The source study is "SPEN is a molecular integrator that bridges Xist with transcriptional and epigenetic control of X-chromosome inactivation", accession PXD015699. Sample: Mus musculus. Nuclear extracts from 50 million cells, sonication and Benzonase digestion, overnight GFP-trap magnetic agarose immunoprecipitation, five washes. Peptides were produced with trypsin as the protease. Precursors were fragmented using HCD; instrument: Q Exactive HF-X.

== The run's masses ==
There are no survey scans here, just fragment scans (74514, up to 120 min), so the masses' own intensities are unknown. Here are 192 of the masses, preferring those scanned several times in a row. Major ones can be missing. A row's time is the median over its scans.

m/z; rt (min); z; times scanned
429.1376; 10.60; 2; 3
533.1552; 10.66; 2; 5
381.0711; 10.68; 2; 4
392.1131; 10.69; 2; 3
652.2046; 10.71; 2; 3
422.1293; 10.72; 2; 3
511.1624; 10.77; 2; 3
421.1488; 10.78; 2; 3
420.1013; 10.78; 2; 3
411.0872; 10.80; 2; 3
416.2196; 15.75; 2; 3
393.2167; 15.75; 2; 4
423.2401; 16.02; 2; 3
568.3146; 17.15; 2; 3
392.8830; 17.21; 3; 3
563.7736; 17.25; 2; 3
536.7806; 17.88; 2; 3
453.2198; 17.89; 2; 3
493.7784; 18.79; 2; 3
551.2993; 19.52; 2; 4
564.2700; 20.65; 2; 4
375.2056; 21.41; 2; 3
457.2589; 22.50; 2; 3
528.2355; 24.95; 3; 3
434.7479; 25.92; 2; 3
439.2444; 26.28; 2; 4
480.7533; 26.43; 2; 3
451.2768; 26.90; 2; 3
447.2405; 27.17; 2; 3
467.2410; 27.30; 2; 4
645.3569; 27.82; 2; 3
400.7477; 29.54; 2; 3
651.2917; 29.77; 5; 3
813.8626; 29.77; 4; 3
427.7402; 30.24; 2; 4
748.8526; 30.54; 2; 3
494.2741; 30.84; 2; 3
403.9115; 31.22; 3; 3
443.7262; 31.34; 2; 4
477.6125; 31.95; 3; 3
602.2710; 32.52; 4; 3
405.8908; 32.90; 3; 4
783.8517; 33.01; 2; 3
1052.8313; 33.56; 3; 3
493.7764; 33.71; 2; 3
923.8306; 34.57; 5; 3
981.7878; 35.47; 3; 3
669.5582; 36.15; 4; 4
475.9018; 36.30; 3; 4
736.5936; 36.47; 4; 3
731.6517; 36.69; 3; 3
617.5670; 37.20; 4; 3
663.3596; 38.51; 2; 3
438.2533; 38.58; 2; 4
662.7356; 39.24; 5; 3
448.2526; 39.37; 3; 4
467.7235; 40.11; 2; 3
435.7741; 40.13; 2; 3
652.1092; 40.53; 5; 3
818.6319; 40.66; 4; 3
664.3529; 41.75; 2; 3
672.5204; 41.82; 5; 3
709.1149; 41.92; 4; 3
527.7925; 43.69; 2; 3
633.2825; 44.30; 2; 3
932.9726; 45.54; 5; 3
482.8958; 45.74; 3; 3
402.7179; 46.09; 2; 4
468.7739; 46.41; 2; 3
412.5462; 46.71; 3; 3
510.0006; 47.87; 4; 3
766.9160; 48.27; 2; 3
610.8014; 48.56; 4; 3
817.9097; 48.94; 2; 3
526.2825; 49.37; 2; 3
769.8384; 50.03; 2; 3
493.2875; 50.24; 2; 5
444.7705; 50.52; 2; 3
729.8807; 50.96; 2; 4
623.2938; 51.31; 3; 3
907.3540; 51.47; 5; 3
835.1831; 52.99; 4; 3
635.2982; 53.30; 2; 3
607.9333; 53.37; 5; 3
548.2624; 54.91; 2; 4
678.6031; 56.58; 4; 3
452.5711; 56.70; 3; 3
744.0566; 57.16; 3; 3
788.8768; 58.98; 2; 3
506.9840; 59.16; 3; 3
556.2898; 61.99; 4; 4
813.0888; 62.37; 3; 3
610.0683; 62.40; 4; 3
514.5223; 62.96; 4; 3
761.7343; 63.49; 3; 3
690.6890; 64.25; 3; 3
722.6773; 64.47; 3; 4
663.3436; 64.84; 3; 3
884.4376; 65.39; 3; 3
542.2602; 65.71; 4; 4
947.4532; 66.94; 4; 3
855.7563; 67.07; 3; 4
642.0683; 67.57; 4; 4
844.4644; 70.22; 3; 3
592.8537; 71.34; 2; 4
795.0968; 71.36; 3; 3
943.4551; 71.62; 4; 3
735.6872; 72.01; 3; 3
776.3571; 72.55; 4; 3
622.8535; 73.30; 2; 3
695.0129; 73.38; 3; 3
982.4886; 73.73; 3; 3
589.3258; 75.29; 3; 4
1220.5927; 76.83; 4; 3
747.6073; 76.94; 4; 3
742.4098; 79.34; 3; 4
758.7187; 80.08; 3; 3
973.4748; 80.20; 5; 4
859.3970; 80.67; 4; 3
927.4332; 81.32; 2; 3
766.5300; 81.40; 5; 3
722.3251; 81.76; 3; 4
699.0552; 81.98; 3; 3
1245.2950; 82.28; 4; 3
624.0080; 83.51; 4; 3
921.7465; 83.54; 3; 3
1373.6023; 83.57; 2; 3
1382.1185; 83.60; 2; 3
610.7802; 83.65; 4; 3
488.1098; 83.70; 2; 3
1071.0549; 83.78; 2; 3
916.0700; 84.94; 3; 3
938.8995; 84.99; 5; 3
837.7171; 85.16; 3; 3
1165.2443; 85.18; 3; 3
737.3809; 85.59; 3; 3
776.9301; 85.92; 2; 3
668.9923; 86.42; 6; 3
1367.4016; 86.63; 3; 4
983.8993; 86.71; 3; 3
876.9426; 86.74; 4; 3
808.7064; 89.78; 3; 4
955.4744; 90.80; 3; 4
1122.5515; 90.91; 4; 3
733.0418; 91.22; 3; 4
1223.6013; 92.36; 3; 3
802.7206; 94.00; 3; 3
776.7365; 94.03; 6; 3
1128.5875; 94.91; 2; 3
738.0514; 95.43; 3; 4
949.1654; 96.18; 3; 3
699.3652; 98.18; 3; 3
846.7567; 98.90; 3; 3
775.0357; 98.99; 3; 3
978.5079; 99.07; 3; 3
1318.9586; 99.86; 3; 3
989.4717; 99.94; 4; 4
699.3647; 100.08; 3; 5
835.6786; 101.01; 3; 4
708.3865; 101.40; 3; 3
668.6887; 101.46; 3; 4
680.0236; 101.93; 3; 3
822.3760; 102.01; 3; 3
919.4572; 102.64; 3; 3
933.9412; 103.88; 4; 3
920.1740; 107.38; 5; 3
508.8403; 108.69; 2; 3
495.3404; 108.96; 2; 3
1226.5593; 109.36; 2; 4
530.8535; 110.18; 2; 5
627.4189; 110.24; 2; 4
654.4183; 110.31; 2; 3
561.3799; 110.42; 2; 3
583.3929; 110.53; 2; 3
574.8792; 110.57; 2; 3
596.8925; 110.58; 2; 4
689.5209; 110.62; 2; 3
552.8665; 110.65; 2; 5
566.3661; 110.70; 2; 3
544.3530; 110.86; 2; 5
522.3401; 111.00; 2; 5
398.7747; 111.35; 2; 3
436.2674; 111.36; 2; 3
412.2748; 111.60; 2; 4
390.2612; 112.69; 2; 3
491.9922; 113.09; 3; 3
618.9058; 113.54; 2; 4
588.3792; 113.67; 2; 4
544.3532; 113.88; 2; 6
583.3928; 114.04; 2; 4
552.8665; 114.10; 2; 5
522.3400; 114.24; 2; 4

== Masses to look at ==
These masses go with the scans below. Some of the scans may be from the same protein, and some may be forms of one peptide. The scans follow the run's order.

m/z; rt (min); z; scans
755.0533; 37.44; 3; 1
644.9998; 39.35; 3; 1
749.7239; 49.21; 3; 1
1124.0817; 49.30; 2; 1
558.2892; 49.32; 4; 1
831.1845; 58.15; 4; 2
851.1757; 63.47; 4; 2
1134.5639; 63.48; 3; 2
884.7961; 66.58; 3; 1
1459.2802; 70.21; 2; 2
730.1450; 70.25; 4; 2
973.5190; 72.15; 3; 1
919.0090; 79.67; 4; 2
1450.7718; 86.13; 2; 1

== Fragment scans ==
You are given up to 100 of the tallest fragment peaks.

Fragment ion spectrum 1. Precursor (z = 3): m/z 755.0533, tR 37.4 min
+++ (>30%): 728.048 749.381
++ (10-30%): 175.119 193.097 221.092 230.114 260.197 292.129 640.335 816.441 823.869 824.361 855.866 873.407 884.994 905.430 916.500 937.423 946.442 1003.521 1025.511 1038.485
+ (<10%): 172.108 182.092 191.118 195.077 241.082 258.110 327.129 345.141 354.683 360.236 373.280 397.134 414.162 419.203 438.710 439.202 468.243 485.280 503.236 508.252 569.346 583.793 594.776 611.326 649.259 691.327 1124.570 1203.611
Assignment: QESSPHGTPQRPVDM(+15.99)VQLLK
Posterior probability: 90%
Runners-up: none
Source protein: Msx2-interacting protein (Spen, Q62504)
Marked peaks: 260.197 -> y2; 373.280 -> y3; 916.500 -> y16 2+; 1003.521 -> y18 2+; 258.110 -> b2; 345.141 -> b3; 824.361 -> b8; 241.082 -> b2-NH3; 327.129 -> b3-H2O; 414.162 -> b4-H2O; 649.259 -> b6-NH3; 594.776 -> b11-NH3 2+; 823.869 -> b15-NH3 2+; 873.407 -> b16-NH3 2+; 937.423 -> b17-NH3 2+; 230.114 -> a2; 749.381 -> parent-NH3 3+

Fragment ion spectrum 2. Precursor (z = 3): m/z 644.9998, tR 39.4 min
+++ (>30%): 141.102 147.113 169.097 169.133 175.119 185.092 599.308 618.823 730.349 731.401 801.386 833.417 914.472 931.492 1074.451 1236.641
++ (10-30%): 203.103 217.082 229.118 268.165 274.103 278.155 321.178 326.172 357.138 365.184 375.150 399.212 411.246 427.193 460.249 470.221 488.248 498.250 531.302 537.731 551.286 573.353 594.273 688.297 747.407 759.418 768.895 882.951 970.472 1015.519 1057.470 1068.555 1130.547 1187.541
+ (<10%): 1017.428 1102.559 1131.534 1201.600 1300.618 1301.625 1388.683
Assignment: APVETAQPAHPSPVSVSMK
Posterior probability: 99%
Runners-up: none
Source protein: Msx2-interacting protein (Spen, Q62504)
Marked peaks: 147.113 -> y1; 278.155 -> y2; 365.184 -> y3; 551.286 -> y5; 747.407 -> y7; 931.492 -> y9; 1068.555 -> y10; 1236.641 -> y12; 618.823 -> y12 2+; 768.895 -> y15 2+; 833.417 -> y16 2+; 882.951 -> y17 2+; 169.097 -> b2; 268.165 -> b3; 914.472 -> y9-NH3; 141.102 -> a2; 185.092 -> internal-PS; 229.118 -> internal-VE; 326.172 -> internal-PVE

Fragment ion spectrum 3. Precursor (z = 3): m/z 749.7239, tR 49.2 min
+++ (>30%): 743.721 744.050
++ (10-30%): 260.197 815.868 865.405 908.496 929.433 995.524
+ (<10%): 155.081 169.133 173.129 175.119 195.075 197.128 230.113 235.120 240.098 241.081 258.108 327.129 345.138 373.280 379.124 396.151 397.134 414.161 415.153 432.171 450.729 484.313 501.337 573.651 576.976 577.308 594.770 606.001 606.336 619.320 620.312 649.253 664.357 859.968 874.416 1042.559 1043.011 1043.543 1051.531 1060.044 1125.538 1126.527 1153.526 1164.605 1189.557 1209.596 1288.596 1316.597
Against scan 1, this peptide measures about 15.99 Da lighter. Shared peaks include scan 1's b2, b3, y2 and y3. Shifted by that mass, divided by the ion's charge: scan 1's y16 2+ to 908.496, y18 2+ to 995.524.
Assignment: QESSPHGTPQRPVDMVQLLK
Posterior probability: 90%
Runners-up: none
Source protein: Msx2-interacting protein (Spen, Q62504)
Marked peaks: 260.197 -> y2; 373.280 -> y3; 501.337 -> y4; 859.968 -> y15 2+; 908.496 -> y16 2+; 995.524 -> y18 2+; 1060.044 -> y19 2+; 258.108 -> b2; 345.138 -> b3; 432.171 -> b4; 484.313 -> y4-NH3; 1051.531 -> y19-NH3 2+; 240.098 -> b2-H2O; 241.081 -> b2-NH3; 327.129 -> b3-H2O; 414.161 -> b4-H2O; 649.253 -> b6-NH3; 594.770 -> b11-NH3 2+; 815.868 -> b15-NH3 2+; 865.405 -> b16-NH3 2+; 929.433 -> b17-NH3 2+; 230.113 -> a2; 743.721 -> parent-H2O 3+; 744.050 -> parent-NH3 3+; 169.133 -> internal-PV-CO; 197.128 -> internal-PV; 235.120 -> internal-PH

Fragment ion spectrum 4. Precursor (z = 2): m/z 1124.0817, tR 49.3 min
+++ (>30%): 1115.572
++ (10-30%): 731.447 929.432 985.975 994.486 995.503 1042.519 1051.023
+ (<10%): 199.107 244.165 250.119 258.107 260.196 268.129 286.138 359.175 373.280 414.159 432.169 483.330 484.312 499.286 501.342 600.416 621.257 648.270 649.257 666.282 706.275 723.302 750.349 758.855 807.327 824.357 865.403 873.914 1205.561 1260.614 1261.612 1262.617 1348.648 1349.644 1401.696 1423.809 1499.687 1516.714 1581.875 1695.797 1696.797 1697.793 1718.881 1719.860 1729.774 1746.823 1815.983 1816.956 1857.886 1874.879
The same neutral mass as scan 3, at another charge and at about the same time. Shared peaks include that scan's b2, b4, y2, y3 and y4.
Assignment: QESSPHGTPQRPVDMVQLLK
Posterior probability: 99%
Runners-up: none
Source protein: Msx2-interacting protein (Spen, Q62504)
Marked peaks: 260.196 -> y2; 373.280 -> y3; 501.342 -> y4; 731.447 -> y6; 1423.809 -> y12; 1581.875 -> y14; 1815.983 -> y16; 258.107 -> b2; 432.169 -> b4; 666.282 -> b6; 723.302 -> b7; 824.357 -> b8; 1205.561 -> b11; 1401.696 -> b13; 1516.714 -> b14; 758.855 -> b14 2+; 1746.823 -> b16; 873.914 -> b16 2+; 1874.879 -> b17; 994.486 -> b18 2+; 1051.023 -> b19 2+; 483.330 -> y4-H2O; 484.312 -> y4-NH3; 414.159 -> b4-H2O; 648.270 -> b6-H2O; 649.257 -> b6-NH3; 706.275 -> b7-NH3; 807.327 -> b8-NH3; 1499.687 -> b14-NH3; 750.349 -> b14-NH3 2+; 1729.774 -> b16-NH3; 865.403 -> b16-NH3 2+; 929.432 -> b17-NH3 2+; 985.975 -> b18-NH3 2+; 1042.519 -> b19-NH3 2+; 1115.572 -> parent-NH3 2+; 199.107 -> internal-TP; 359.175 -> internal-MVQ

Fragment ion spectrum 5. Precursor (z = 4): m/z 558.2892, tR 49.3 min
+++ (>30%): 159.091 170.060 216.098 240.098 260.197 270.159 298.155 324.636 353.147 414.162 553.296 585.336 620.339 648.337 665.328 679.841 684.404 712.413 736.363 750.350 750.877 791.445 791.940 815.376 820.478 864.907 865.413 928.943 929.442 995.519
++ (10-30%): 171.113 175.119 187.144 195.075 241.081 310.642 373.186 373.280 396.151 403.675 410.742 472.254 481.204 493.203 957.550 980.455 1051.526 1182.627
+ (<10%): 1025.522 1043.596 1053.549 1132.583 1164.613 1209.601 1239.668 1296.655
Compared with scan 4, this peptide measures about 17.02 Da lighter. Shared peaks include scan 4's y2 and y3. Shifted by that mass, divided by the ion's charge: that scan's b2 to 241.081, b14 2+ to 750.350, b16 2+ to 865.413.
Assignment: (-17.03)-QESSPHGTPQRPVDMVQLLK
Posterior probability: 90%
Runners-up: none
Source protein: Msx2-interacting protein (Spen, Q62504)
Marked peaks: 260.197 -> y2; 373.280 -> y3; 187.144 -> y3 2+; 712.413 -> y12 2+; 791.445 -> y14 2+; 995.519 -> y18 2+; 241.081 -> b2; 750.350 -> b14 2+; 865.413 -> b16 2+; 929.442 -> b17 2+; 1051.526 -> y19-NH3 2+; 791.940 -> y14 2+ isotope

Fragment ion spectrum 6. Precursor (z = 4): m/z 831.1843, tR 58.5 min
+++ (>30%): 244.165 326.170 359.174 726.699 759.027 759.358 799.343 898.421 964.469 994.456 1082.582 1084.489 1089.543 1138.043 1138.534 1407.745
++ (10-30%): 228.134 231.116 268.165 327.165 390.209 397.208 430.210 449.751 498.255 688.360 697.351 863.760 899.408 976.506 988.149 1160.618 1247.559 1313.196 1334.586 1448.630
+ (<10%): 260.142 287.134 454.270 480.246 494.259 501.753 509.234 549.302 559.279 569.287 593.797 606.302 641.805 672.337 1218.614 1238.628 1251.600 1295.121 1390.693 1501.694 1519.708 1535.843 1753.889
Compared with scan 2, the neutral mass is about 1388.73 Da heavier. Shared peaks include scan 2's b3. Shifted by that mass, divided by the ion's charge: that scan's y1 to 1535.843 (y15 here), y12 2+ to 1313.196 (y26 2+ here).
Assignment: APVETAQPAHPSPVSVSMKPDLPSPLSSQAAPK
Posterior probability: 90%
Runners-up: none
Source protein: Msx2-interacting protein (Spen, Q62504)
Marked peaks: 244.165 -> y2; 688.360 -> y7; 449.751 -> y9 2+; 1082.582 -> y11; 1407.745 -> y14; 1535.843 -> y15; 1160.618 -> y23 2+; 1313.196 -> y26 2+; 268.165 -> b3; 397.208 -> b4; 498.255 -> b5; 569.287 -> b6; 697.351 -> b7; 501.753 -> b10 2+; 593.797 -> b12 2+; 480.246 -> b5-H2O; 287.134 -> internal-SQA; 326.170 -> internal-PVE

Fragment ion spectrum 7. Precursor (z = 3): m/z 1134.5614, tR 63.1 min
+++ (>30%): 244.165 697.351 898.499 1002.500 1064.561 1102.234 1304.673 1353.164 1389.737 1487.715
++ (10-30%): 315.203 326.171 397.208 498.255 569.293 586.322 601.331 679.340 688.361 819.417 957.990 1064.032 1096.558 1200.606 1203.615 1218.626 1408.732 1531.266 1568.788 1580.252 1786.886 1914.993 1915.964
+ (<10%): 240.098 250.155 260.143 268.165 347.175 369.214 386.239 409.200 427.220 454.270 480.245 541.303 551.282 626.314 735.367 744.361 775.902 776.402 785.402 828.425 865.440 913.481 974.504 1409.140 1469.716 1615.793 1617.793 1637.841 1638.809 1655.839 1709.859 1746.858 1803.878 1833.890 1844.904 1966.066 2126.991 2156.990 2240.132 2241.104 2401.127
Compared with scan 6, this peptide measures about 79.95 Da heavier. Shared peaks include scan 6's b3, b4, b5, b6, b7, y2 and y7. Moved by the same mass, divided by the ion's charge: that scan's y14 to 1487.715, y15 to 1615.793, y23 2+ to 1200.606, y26 2+ to 1353.164.
Assignment: APVETAQPAHPSPVSVSMKPDLPS(+79.97)PLSSQAAPK
Posterior probability: 95%
Runners-up: none
Source protein: Msx2-interacting protein (Spen, Q62504)
Marked peaks: 244.165 -> y2; 315.203 -> y3; 386.239 -> y4; 601.331 -> y6; 688.361 -> y7; 898.499 -> y9; 1487.715 -> y14; 744.361 -> y14 2+; 1615.793 -> y15; 1746.858 -> y16; 1833.890 -> y17; 1200.606 -> y23 2+; 1353.164 -> y26 2+; 268.165 -> b3; 397.208 -> b4; 498.255 -> b5; 569.293 -> b6; 697.351 -> b7; 865.440 -> b9; 1002.500 -> b10; 735.367 -> b15 2+; 1655.839 -> b17; 828.425 -> b17 2+; 1786.886 -> b18; 957.990 -> b19 2+; 1064.032 -> b21 2+; 2240.132 -> b22; 369.214 -> y4-NH3; 1389.737 -> y14-H3PO4; 250.155 -> b3-H2O; 480.245 -> b5-H2O; 551.282 -> b6-H2O; 679.340 -> b7-H2O; 775.902 -> b16-H2O 2+; 1637.841 -> b17-H2O; 1638.809 -> b17-NH3; 819.417 -> b17-H2O 2+; 1203.615 -> b24-H3PO4 2+; 974.504 -> a10; 260.143 -> internal-MK; 326.171 -> internal-PVE; 347.175 -> internal-SMK; 427.220 -> internal-PVET; 626.314 -> internal-PVETAQ; 776.402 -> b16-H2O 2+ isotope

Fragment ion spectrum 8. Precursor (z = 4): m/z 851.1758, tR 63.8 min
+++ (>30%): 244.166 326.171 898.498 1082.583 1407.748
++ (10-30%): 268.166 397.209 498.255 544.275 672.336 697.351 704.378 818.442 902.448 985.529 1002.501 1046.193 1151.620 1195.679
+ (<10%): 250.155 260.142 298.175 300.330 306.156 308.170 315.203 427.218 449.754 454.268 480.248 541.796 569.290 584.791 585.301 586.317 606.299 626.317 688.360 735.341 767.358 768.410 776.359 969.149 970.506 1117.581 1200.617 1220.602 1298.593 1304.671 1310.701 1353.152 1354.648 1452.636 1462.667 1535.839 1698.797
The same neutral mass as scan 7, in a different charge state. A modification may sit on another residue here, which would move the fragments between the two sites. Recurring here: scan 7's b5, b6, b7, b10, y2, y3, y7 and y9.
Assignment: APVETAQPAHPS(+79.97)PVSVSMKPDLPSPLSSQAAPK
Posterior probability: 95%
Runners-up: none
Source protein: Msx2-interacting protein (Spen, Q62504)
Marked peaks: 244.166 -> y2; 315.203 -> y3; 688.360 -> y7; 898.498 -> y9; 449.754 -> y9 2+; 985.529 -> y10; 1082.583 -> y11; 541.796 -> y11 2+; 1195.679 -> y12; 1310.701 -> y13; 1407.748 -> y14; 704.378 -> y14 2+; 1535.839 -> y15; 970.506 -> y19 2+; 902.448 -> y26 3+; 268.166 -> b3; 397.209 -> b4; 498.255 -> b5; 569.290 -> b6; 697.351 -> b7; 1002.501 -> b10; 1462.667 -> b14; 298.175 -> y3-NH3; 1151.620 -> y23-H3PO4 2+; 250.155 -> b3-H2O; 480.248 -> b5-H2O; 584.791 -> b12-H3PO4 2+; 260.142 -> internal-MK; 306.156 -> internal-PAH; 326.171 -> internal-PVE; 427.218 -> internal-PVET; 454.268 -> internal-KPDL; 626.317 -> internal-PVETAQ

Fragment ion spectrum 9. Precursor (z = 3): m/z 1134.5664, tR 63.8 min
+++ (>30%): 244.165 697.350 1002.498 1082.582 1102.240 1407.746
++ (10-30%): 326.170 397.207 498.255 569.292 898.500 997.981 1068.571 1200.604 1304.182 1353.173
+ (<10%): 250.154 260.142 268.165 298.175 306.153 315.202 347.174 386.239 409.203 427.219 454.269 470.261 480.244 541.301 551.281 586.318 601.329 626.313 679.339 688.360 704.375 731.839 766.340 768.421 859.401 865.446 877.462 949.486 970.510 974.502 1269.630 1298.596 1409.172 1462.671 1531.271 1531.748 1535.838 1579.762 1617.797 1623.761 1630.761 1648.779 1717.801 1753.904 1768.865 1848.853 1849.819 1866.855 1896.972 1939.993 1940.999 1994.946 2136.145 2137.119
The same neutral mass as scan 8, at another charge and at about the same time. Shared peaks include scan 8's y3, y7, y9, y11, y14, y14 2+, y15 and y19 2+.
Assignment: APVETAQPAHPS(+79.97)PVSVSMKPDLPSPLSSQAAPK
Posterior probability: 99%
Runners-up: none
Source protein: Msx2-interacting protein (Spen, Q62504)
Marked peaks: 244.165 -> y2; 315.202 -> y3; 386.239 -> y4; 601.329 -> y6; 688.360 -> y7; 898.500 -> y9; 1082.582 -> y11; 1407.746 -> y14; 704.375 -> y14 2+; 1535.838 -> y15; 768.421 -> y15 2+; 1753.904 -> y17; 877.462 -> y17 2+; 970.510 -> y19 2+; 2136.145 -> y21; 1068.571 -> y21 2+; 1200.604 -> y23 2+; 1353.173 -> y26 2+; 268.165 -> b3; 397.207 -> b4; 498.255 -> b5; 569.292 -> b6; 697.350 -> b7; 865.446 -> b9; 1002.498 -> b10; 1462.671 -> b14; 731.839 -> b14 2+; 1648.779 -> b16; 1866.855 -> b18; 1994.946 -> b19; 997.981 -> b19 2+; 1579.762 -> b31 2+; 298.175 -> y3-NH3; 1304.182 -> y26-H3PO4 2+; 250.154 -> b3-H2O; 480.244 -> b5-H2O; 551.281 -> b6-H2O; 679.339 -> b7-H2O; 1630.761 -> b16-H2O; 1717.801 -> b17-H2O; 859.401 -> b17-H2O 2+; 1768.865 -> b18-H3PO4; 1849.819 -> b18-NH3; 1896.972 -> b19-H3PO4; 470.261 -> a5; 541.301 -> a6; 974.502 -> a10; 260.142 -> internal-MK; 306.153 -> internal-PAH; 326.170 -> internal-PVE; 347.174 -> internal-SMK; 427.219 -> internal-PVET; 454.269 -> internal-KPDL; 626.313 -> internal-PVETAQ

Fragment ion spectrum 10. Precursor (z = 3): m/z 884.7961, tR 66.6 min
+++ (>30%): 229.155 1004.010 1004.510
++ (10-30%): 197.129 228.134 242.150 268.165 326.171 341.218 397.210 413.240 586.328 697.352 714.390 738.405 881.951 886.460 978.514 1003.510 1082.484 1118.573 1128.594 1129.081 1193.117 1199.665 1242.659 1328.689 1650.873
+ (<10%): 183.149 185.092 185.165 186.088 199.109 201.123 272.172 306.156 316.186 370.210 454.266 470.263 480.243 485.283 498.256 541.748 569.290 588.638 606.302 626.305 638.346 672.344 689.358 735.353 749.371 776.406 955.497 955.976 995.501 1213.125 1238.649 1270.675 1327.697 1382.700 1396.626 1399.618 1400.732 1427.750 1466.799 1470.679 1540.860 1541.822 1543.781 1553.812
Relative to scan 6, the neutral mass is about 669.34 Da lighter. Shared peaks include that scan's b3, b4, b5, b6 and b7. Moved by the same mass, divided by the ion's charge: scan 6's y11 to 413.240 (y4 here), y14 to 738.405 (y7 here), y26 2+ to 978.514 (y19 2+ here).
Assignment: APVETAQPAHPSPVSVSMKPDLPSPL
Posterior probability: 99%
Runners-up: none
Source protein: Msx2-interacting protein (Spen, Q62504)
Marked peaks: 229.155 -> y2; 316.186 -> y3; 413.240 -> y4; 738.405 -> y7; 1270.675 -> y12; 1466.799 -> y14; 1553.812 -> y15; 1650.873 -> y16; 978.514 -> y19 2+; 1128.594 -> y22 2+; 1193.117 -> y23 2+; 1242.659 -> y24 2+; 268.165 -> b3; 397.210 -> b4; 498.256 -> b5; 569.290 -> b6; 697.352 -> b7; 1382.700 -> b14; 480.243 -> b5-H2O; 776.406 -> b8-H2O; 470.263 -> a5; 306.156 -> internal-PAH; 326.171 -> internal-PVE; 454.266 -> internal-KPDL

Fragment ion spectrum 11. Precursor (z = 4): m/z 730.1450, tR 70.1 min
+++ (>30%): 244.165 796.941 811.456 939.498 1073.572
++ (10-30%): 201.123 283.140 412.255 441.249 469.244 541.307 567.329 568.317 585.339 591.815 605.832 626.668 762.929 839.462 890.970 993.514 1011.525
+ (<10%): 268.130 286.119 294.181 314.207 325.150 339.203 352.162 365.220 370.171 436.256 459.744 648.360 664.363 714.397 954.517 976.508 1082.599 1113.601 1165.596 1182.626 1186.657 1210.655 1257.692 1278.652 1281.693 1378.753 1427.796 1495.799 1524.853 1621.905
Assignment: QPLFVPANSGPSTPPGLALPHAEVQPAPK
Posterior probability: 99%
Runners-up: none
Source protein: Msx2-interacting protein (Spen, Q62504)
Marked peaks: 244.165 -> y2; 412.255 -> y4; 839.462 -> y8; 1073.572 -> y10; 1186.657 -> y11; 1257.692 -> y12; 1427.796 -> y14; 714.397 -> y14 2+; 1524.853 -> y15; 762.929 -> y15 2+; 1621.905 -> y16; 811.456 -> y16 2+; 541.307 -> y16 3+; 339.203 -> b3; 585.339 -> b5; 1011.525 -> b10; 469.244 -> b4-NH3; 567.329 -> b5-H2O; 568.317 -> b5-NH3; 993.514 -> b10-H2O; 1278.652 -> b13-H2O; 283.140 -> internal-PAN; 365.220 -> internal-PPGL; 370.171 -> internal-PANS; 436.256 -> internal-PPGLA

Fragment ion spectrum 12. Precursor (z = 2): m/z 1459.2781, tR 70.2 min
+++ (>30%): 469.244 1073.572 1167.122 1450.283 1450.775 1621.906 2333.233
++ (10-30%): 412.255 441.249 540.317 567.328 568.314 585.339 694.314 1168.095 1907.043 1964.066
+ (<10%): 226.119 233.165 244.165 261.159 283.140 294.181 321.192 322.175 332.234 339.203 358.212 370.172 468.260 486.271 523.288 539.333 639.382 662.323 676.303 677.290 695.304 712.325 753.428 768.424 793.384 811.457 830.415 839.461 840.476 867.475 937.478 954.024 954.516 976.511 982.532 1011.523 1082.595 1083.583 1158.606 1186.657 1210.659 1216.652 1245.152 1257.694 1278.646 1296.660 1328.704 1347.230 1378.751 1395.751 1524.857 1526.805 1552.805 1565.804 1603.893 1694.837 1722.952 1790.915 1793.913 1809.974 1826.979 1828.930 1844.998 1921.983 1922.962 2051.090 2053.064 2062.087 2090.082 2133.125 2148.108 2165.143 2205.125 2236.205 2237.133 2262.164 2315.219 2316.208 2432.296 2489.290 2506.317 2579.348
The same neutral mass as scan 11, at another charge and at about the same time. The peaks in common include scan 11's y4, y8, y10, y11, y12, y15, y16 and y16 2+.
Assignment: QPLFVPANSGPSTPPGLALPHAEVQPAPK
Posterior probability: 99%
Runners-up: none
Source protein: Msx2-interacting protein (Spen, Q62504)
Marked peaks: 244.165 -> y2; 412.255 -> y4; 540.317 -> y5; 639.382 -> y6; 768.424 -> y7; 839.461 -> y8; 976.511 -> y9; 1073.572 -> y10; 1186.657 -> y11; 1257.694 -> y12; 1524.857 -> y15; 1621.906 -> y16; 811.457 -> y16 2+; 1722.952 -> y17; 1809.974 -> y18; 1907.043 -> y19; 954.024 -> y19 2+; 1964.066 -> y20; 982.532 -> y20 2+; 2051.090 -> y21; 2165.143 -> y22; 2333.233 -> y24; 1167.122 -> y24 2+; 2432.296 -> y25; 1216.652 -> y25 2+; 2579.348 -> y26; 226.119 -> b2; 339.203 -> b3; 486.271 -> b4; 585.339 -> b5; 753.428 -> b7; 867.475 -> b8; 1011.523 -> b10; 1296.660 -> b13; 1844.998 -> b19; 2506.317 -> b25; 523.288 -> y5-NH3; 1603.893 -> y16-H2O; 2148.108 -> y22-NH3; 2315.219 -> y24-H2O; 2316.208 -> y24-NH3; 1158.606 -> y24-NH3 2+; 321.192 -> b3-H2O; 322.175 -> b3-NH3; 468.260 -> b4-H2O; 469.244 -> b4-NH3; 567.328 -> b5-H2O; 568.314 -> b5-NH3; 937.478 -> b9-NH3; 1278.646 -> b13-H2O; 1826.979 -> b19-H2O; 2062.087 -> b21-NH3; 2133.125 -> b22-NH3; 2262.164 -> b23-NH3; 2489.290 -> b25-NH3; 1245.152 -> b25-NH3 2+; 1328.704 -> b27-H2O 2+; 1450.283 -> parent-H2O 2+; 1450.775 -> parent-NH3 2+; 233.165 -> internal-LF-CO; 261.159 -> internal-LF; 283.140 -> internal-PAN; 358.212 -> internal-PLF; 370.172 -> internal-PANS; 662.323 -> internal-PHAEVQ

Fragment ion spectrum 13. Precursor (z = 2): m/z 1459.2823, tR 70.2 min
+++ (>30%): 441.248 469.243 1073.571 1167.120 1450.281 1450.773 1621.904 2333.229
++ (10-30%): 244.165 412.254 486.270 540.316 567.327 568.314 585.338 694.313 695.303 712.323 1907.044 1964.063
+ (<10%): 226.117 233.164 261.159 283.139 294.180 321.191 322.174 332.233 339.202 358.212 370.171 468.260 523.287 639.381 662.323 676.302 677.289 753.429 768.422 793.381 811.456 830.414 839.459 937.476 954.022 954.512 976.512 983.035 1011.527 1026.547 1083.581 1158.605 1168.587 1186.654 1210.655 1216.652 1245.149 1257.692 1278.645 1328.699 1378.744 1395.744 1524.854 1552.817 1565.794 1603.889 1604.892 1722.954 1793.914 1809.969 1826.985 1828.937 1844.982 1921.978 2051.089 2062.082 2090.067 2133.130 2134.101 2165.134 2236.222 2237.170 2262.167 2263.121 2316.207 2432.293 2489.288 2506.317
The same neutral mass as scan 11, at another charge and at about the same time. The peaks in common include that scan's y4, y8, y10, y11, y12, y15, y16 and y16 2+.
Assignment: QPLFVPANSGPSTPPGLALPHAEVQPAPK
Posterior probability: 99%
Runners-up: none
Source protein: Msx2-interacting protein (Spen, Q62504)
Marked peaks: 244.165 -> y2; 412.254 -> y4; 540.316 -> y5; 639.381 -> y6; 768.422 -> y7; 839.459 -> y8; 976.512 -> y9; 1073.571 -> y10; 1186.654 -> y11; 1257.692 -> y12; 1524.854 -> y15; 1621.904 -> y16; 811.456 -> y16 2+; 1722.954 -> y17; 1809.969 -> y18; 1907.044 -> y19; 954.022 -> y19 2+; 1964.063 -> y20; 2051.089 -> y21; 2165.134 -> y22; 2333.229 -> y24; 1167.120 -> y24 2+; 2432.293 -> y25; 1216.652 -> y25 2+; 226.117 -> b2; 339.202 -> b3; 486.270 -> b4; 585.338 -> b5; 753.429 -> b7; 954.512 -> b9; 1011.527 -> b10; 1844.982 -> b19; 2506.317 -> b25; 523.287 -> y5-NH3; 1603.889 -> y16-H2O; 1604.892 -> y16-NH3; 2316.207 -> y24-NH3; 1158.605 -> y24-NH3 2+; 321.191 -> b3-H2O; 322.174 -> b3-NH3; 468.260 -> b4-H2O; 469.243 -> b4-NH3; 567.327 -> b5-H2O; 568.314 -> b5-NH3; 937.476 -> b9-NH3; 1278.645 -> b13-H2O; 1826.985 -> b19-H2O; 2062.082 -> b21-NH3; 2133.130 -> b22-NH3; 2262.167 -> b23-NH3; 2489.288 -> b25-NH3; 1245.149 -> b25-NH3 2+; 1328.699 -> b27-H2O 2+; 1450.281 -> parent-H2O 2+; 1450.773 -> parent-NH3 2+; 233.164 -> internal-LF-CO; 261.159 -> internal-LF; 283.139 -> internal-PAN; 358.212 -> internal-PLF; 370.171 -> internal-PANS; 662.323 -> internal-PHAEVQ

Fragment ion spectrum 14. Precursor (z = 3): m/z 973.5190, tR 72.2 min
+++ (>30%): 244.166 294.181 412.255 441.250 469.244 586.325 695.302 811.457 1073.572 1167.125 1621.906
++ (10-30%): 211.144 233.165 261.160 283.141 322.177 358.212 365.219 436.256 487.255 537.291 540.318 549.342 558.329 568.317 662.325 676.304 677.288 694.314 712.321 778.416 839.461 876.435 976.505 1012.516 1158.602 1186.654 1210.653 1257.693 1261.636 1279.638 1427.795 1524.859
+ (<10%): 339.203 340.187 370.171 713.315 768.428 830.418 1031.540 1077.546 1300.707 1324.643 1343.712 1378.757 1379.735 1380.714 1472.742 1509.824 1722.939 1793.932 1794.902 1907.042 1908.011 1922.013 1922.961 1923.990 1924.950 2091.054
Relative to scan 11, this peptide measures about 0.98 Da heavier. The peaks in common include scan 11's y8, y10, y11, y12, y14, y15, y16 and y16 2+. Shifted by that mass: scan 11's b3 to 340.187, b5 to 586.325, b10 to 1012.516.
Assignment: Q(+0.98)PLFVPANSGPSTPPGLALPHAEVQPAPK
Posterior probability: 95%
Runners-up: none
Source protein: Msx2-interacting protein (Spen, Q62504)
Marked peaks: 244.166 -> y2; 412.255 -> y4; 540.318 -> y5; 768.428 -> y7; 839.461 -> y8; 1073.572 -> y10; 537.291 -> y10 2+; 1186.654 -> y11; 1257.693 -> y12; 1427.795 -> y14; 1524.859 -> y15; 1621.906 -> y16; 811.457 -> y16 2+; 1722.939 -> y17; 1907.042 -> y19; 1167.125 -> y24 2+; 340.187 -> b3; 487.255 -> b4; 586.325 -> b5; 1012.516 -> b10; 1158.602 -> y24-NH3 2+; 322.177 -> b3-H2O; 469.244 -> b4-H2O; 568.317 -> b5-H2O; 1279.638 -> b13-H2O; 1031.540 -> b21-H2O 2+; 558.329 -> a5; 211.144 -> internal-PL; 233.165 -> internal-LF-CO; 261.160 -> internal-LF; 283.141 -> internal-PAN; 339.203 -> internal-PGLA; 358.212 -> internal-PLF; 365.219 -> internal-PPGL; 370.171 -> internal-PANS; 436.256 -> internal-PPGLA; 549.342 -> internal-PPGLAL; 662.325 -> internal-PHAEVQ

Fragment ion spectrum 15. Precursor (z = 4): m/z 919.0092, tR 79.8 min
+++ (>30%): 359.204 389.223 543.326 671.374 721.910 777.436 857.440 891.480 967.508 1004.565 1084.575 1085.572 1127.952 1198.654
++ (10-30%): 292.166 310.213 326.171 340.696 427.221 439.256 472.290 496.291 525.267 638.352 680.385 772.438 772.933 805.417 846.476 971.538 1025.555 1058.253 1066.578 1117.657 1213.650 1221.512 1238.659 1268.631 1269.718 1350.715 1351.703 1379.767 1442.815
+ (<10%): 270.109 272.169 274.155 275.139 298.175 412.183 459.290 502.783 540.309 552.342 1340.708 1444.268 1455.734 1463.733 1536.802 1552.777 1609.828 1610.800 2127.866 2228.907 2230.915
Assignment: KYPIVWQGLLALKNDTAAVQLHFVSGNNVLAHR
Posterior probability: 90%
Runners-up: none
Source protein: Msx2-interacting protein (Spen, Q62504)
Marked peaks: 496.291 -> y4; 967.508 -> y9; 1066.578 -> y10; 1213.650 -> y11; 1350.715 -> y12; 1379.767 -> y26 2+; 1536.802 -> y28 2+; 1127.952 -> y31 3+; 292.166 -> b2; 389.223 -> b3; 1269.718 -> b11; 274.155 -> b2-H2O; 275.139 -> b2-NH3

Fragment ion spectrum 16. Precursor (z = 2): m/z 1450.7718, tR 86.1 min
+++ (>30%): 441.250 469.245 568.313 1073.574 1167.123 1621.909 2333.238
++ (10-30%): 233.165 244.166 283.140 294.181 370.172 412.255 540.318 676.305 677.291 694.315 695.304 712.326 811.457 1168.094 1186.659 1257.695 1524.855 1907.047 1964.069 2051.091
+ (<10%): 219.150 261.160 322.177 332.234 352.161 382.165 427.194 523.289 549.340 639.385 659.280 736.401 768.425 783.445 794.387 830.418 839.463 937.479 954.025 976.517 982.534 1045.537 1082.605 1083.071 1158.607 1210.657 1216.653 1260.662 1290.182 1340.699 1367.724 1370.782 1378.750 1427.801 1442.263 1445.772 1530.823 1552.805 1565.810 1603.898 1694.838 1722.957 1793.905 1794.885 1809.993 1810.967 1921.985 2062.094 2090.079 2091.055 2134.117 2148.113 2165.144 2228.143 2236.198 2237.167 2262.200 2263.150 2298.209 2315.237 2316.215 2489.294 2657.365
Against scan 12, this peptide measures about 17.01 Da lighter. Recurring here: scan 12's y19 2+, y20, y20 2+, y21, y22, y24, y24 2+ and y25 2+. Moved by the same mass: that scan's b5 to 568.313, b7 to 736.401, b25 to 2489.294.
Assignment: (-17.03)-QPLFVPANSGPSTPPGLALPHAEVQPAPK
Posterior probability: 99%
Runners-up: none
Source protein: Msx2-interacting protein (Spen, Q62504)
Marked peaks: 244.166 -> y2; 412.255 -> y4; 540.318 -> y5; 639.385 -> y6; 768.425 -> y7; 839.463 -> y8; 976.517 -> y9; 1073.574 -> y10; 1186.659 -> y11; 1257.695 -> y12; 1370.782 -> y13; 1427.801 -> y14; 1524.855 -> y15; 1621.909 -> y16; 811.457 -> y16 2+; 1722.957 -> y17; 1809.993 -> y18; 1907.047 -> y19; 954.025 -> y19 2+; 1964.069 -> y20; 982.534 -> y20 2+; 2051.091 -> y21; 2165.144 -> y22; 1083.071 -> y22 2+; 2333.238 -> y24; 1167.123 -> y24 2+; 1216.653 -> y25 2+; 1290.182 -> y26 2+; 322.177 -> b3; 469.245 -> b4; 568.313 -> b5; 736.401 -> b7; 937.479 -> b9; 2062.094 -> b21; 2489.294 -> b25; 2657.365 -> b27; 523.289 -> y5-NH3; 1603.898 -> y16-H2O; 2148.113 -> y22-NH3; 2316.215 -> y24-NH3; 1158.607 -> y24-NH3 2+; 294.181 -> a3; 441.250 -> a4; 1442.263 -> parent-NH3 2+; 233.165 -> internal-LF-CO; 261.160 -> internal-LF; 283.140 -> internal-PAN; 370.172 -> internal-PANS; 427.194 -> internal-PANSG; 549.340 -> internal-PPGLAL

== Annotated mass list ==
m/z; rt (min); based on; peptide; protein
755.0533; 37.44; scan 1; QESSPHGTPQRPVDM(+15.99)VQLLK; Spen
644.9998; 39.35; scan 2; APVETAQPAHPSPVSVSMK; Spen
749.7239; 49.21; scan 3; QESSPHGTPQRPVDMVQLLK; Spen
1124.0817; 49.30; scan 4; QESSPHGTPQRPVDMVQLLK; Spen
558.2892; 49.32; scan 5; (-17.03)-QESSPHGTPQRPVDMVQLLK; Spen
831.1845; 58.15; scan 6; APVETAQPAHPSPVSVSMKPDLPSPLSSQAAPK; Spen
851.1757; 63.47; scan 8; APVETAQPAHPS(+79.97)PVSVSMKPDLPSPLSSQAAPK; Spen
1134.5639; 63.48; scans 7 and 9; APVETAQPAHPS(+79.97)PVSVSMKPDLPSPLSSQAAPK; Spen
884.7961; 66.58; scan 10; APVETAQPAHPSPVSVSMKPDLPSPL; Spen
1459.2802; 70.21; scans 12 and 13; QPLFVPANSGPSTPPGLALPHAEVQPAPK; Spen
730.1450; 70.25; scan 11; QPLFVPANSGPSTPPGLALPHAEVQPAPK; Spen
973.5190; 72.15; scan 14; Q(+0.98)PLFVPANSGPSTPPGLALPHAEVQPAPK; Spen
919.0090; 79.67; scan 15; KYPIVWQGLLALKNDTAAVQLHFVSGNNVLAHR; Spen
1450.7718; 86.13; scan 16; (-17.03)-QPLFVPANSGPSTPPGLALPHAEVQPAPK; Spen

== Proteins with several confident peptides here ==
- Scans 1, 2, 3, 4, 5, 6, 7, 8, 9, 10, 11, 12, 13, 14, 15 and 16: 6 peptides of Msx2-interacting protein (Spen, Q62504). These scans cover residues 3402-3516 of its 3644 residues.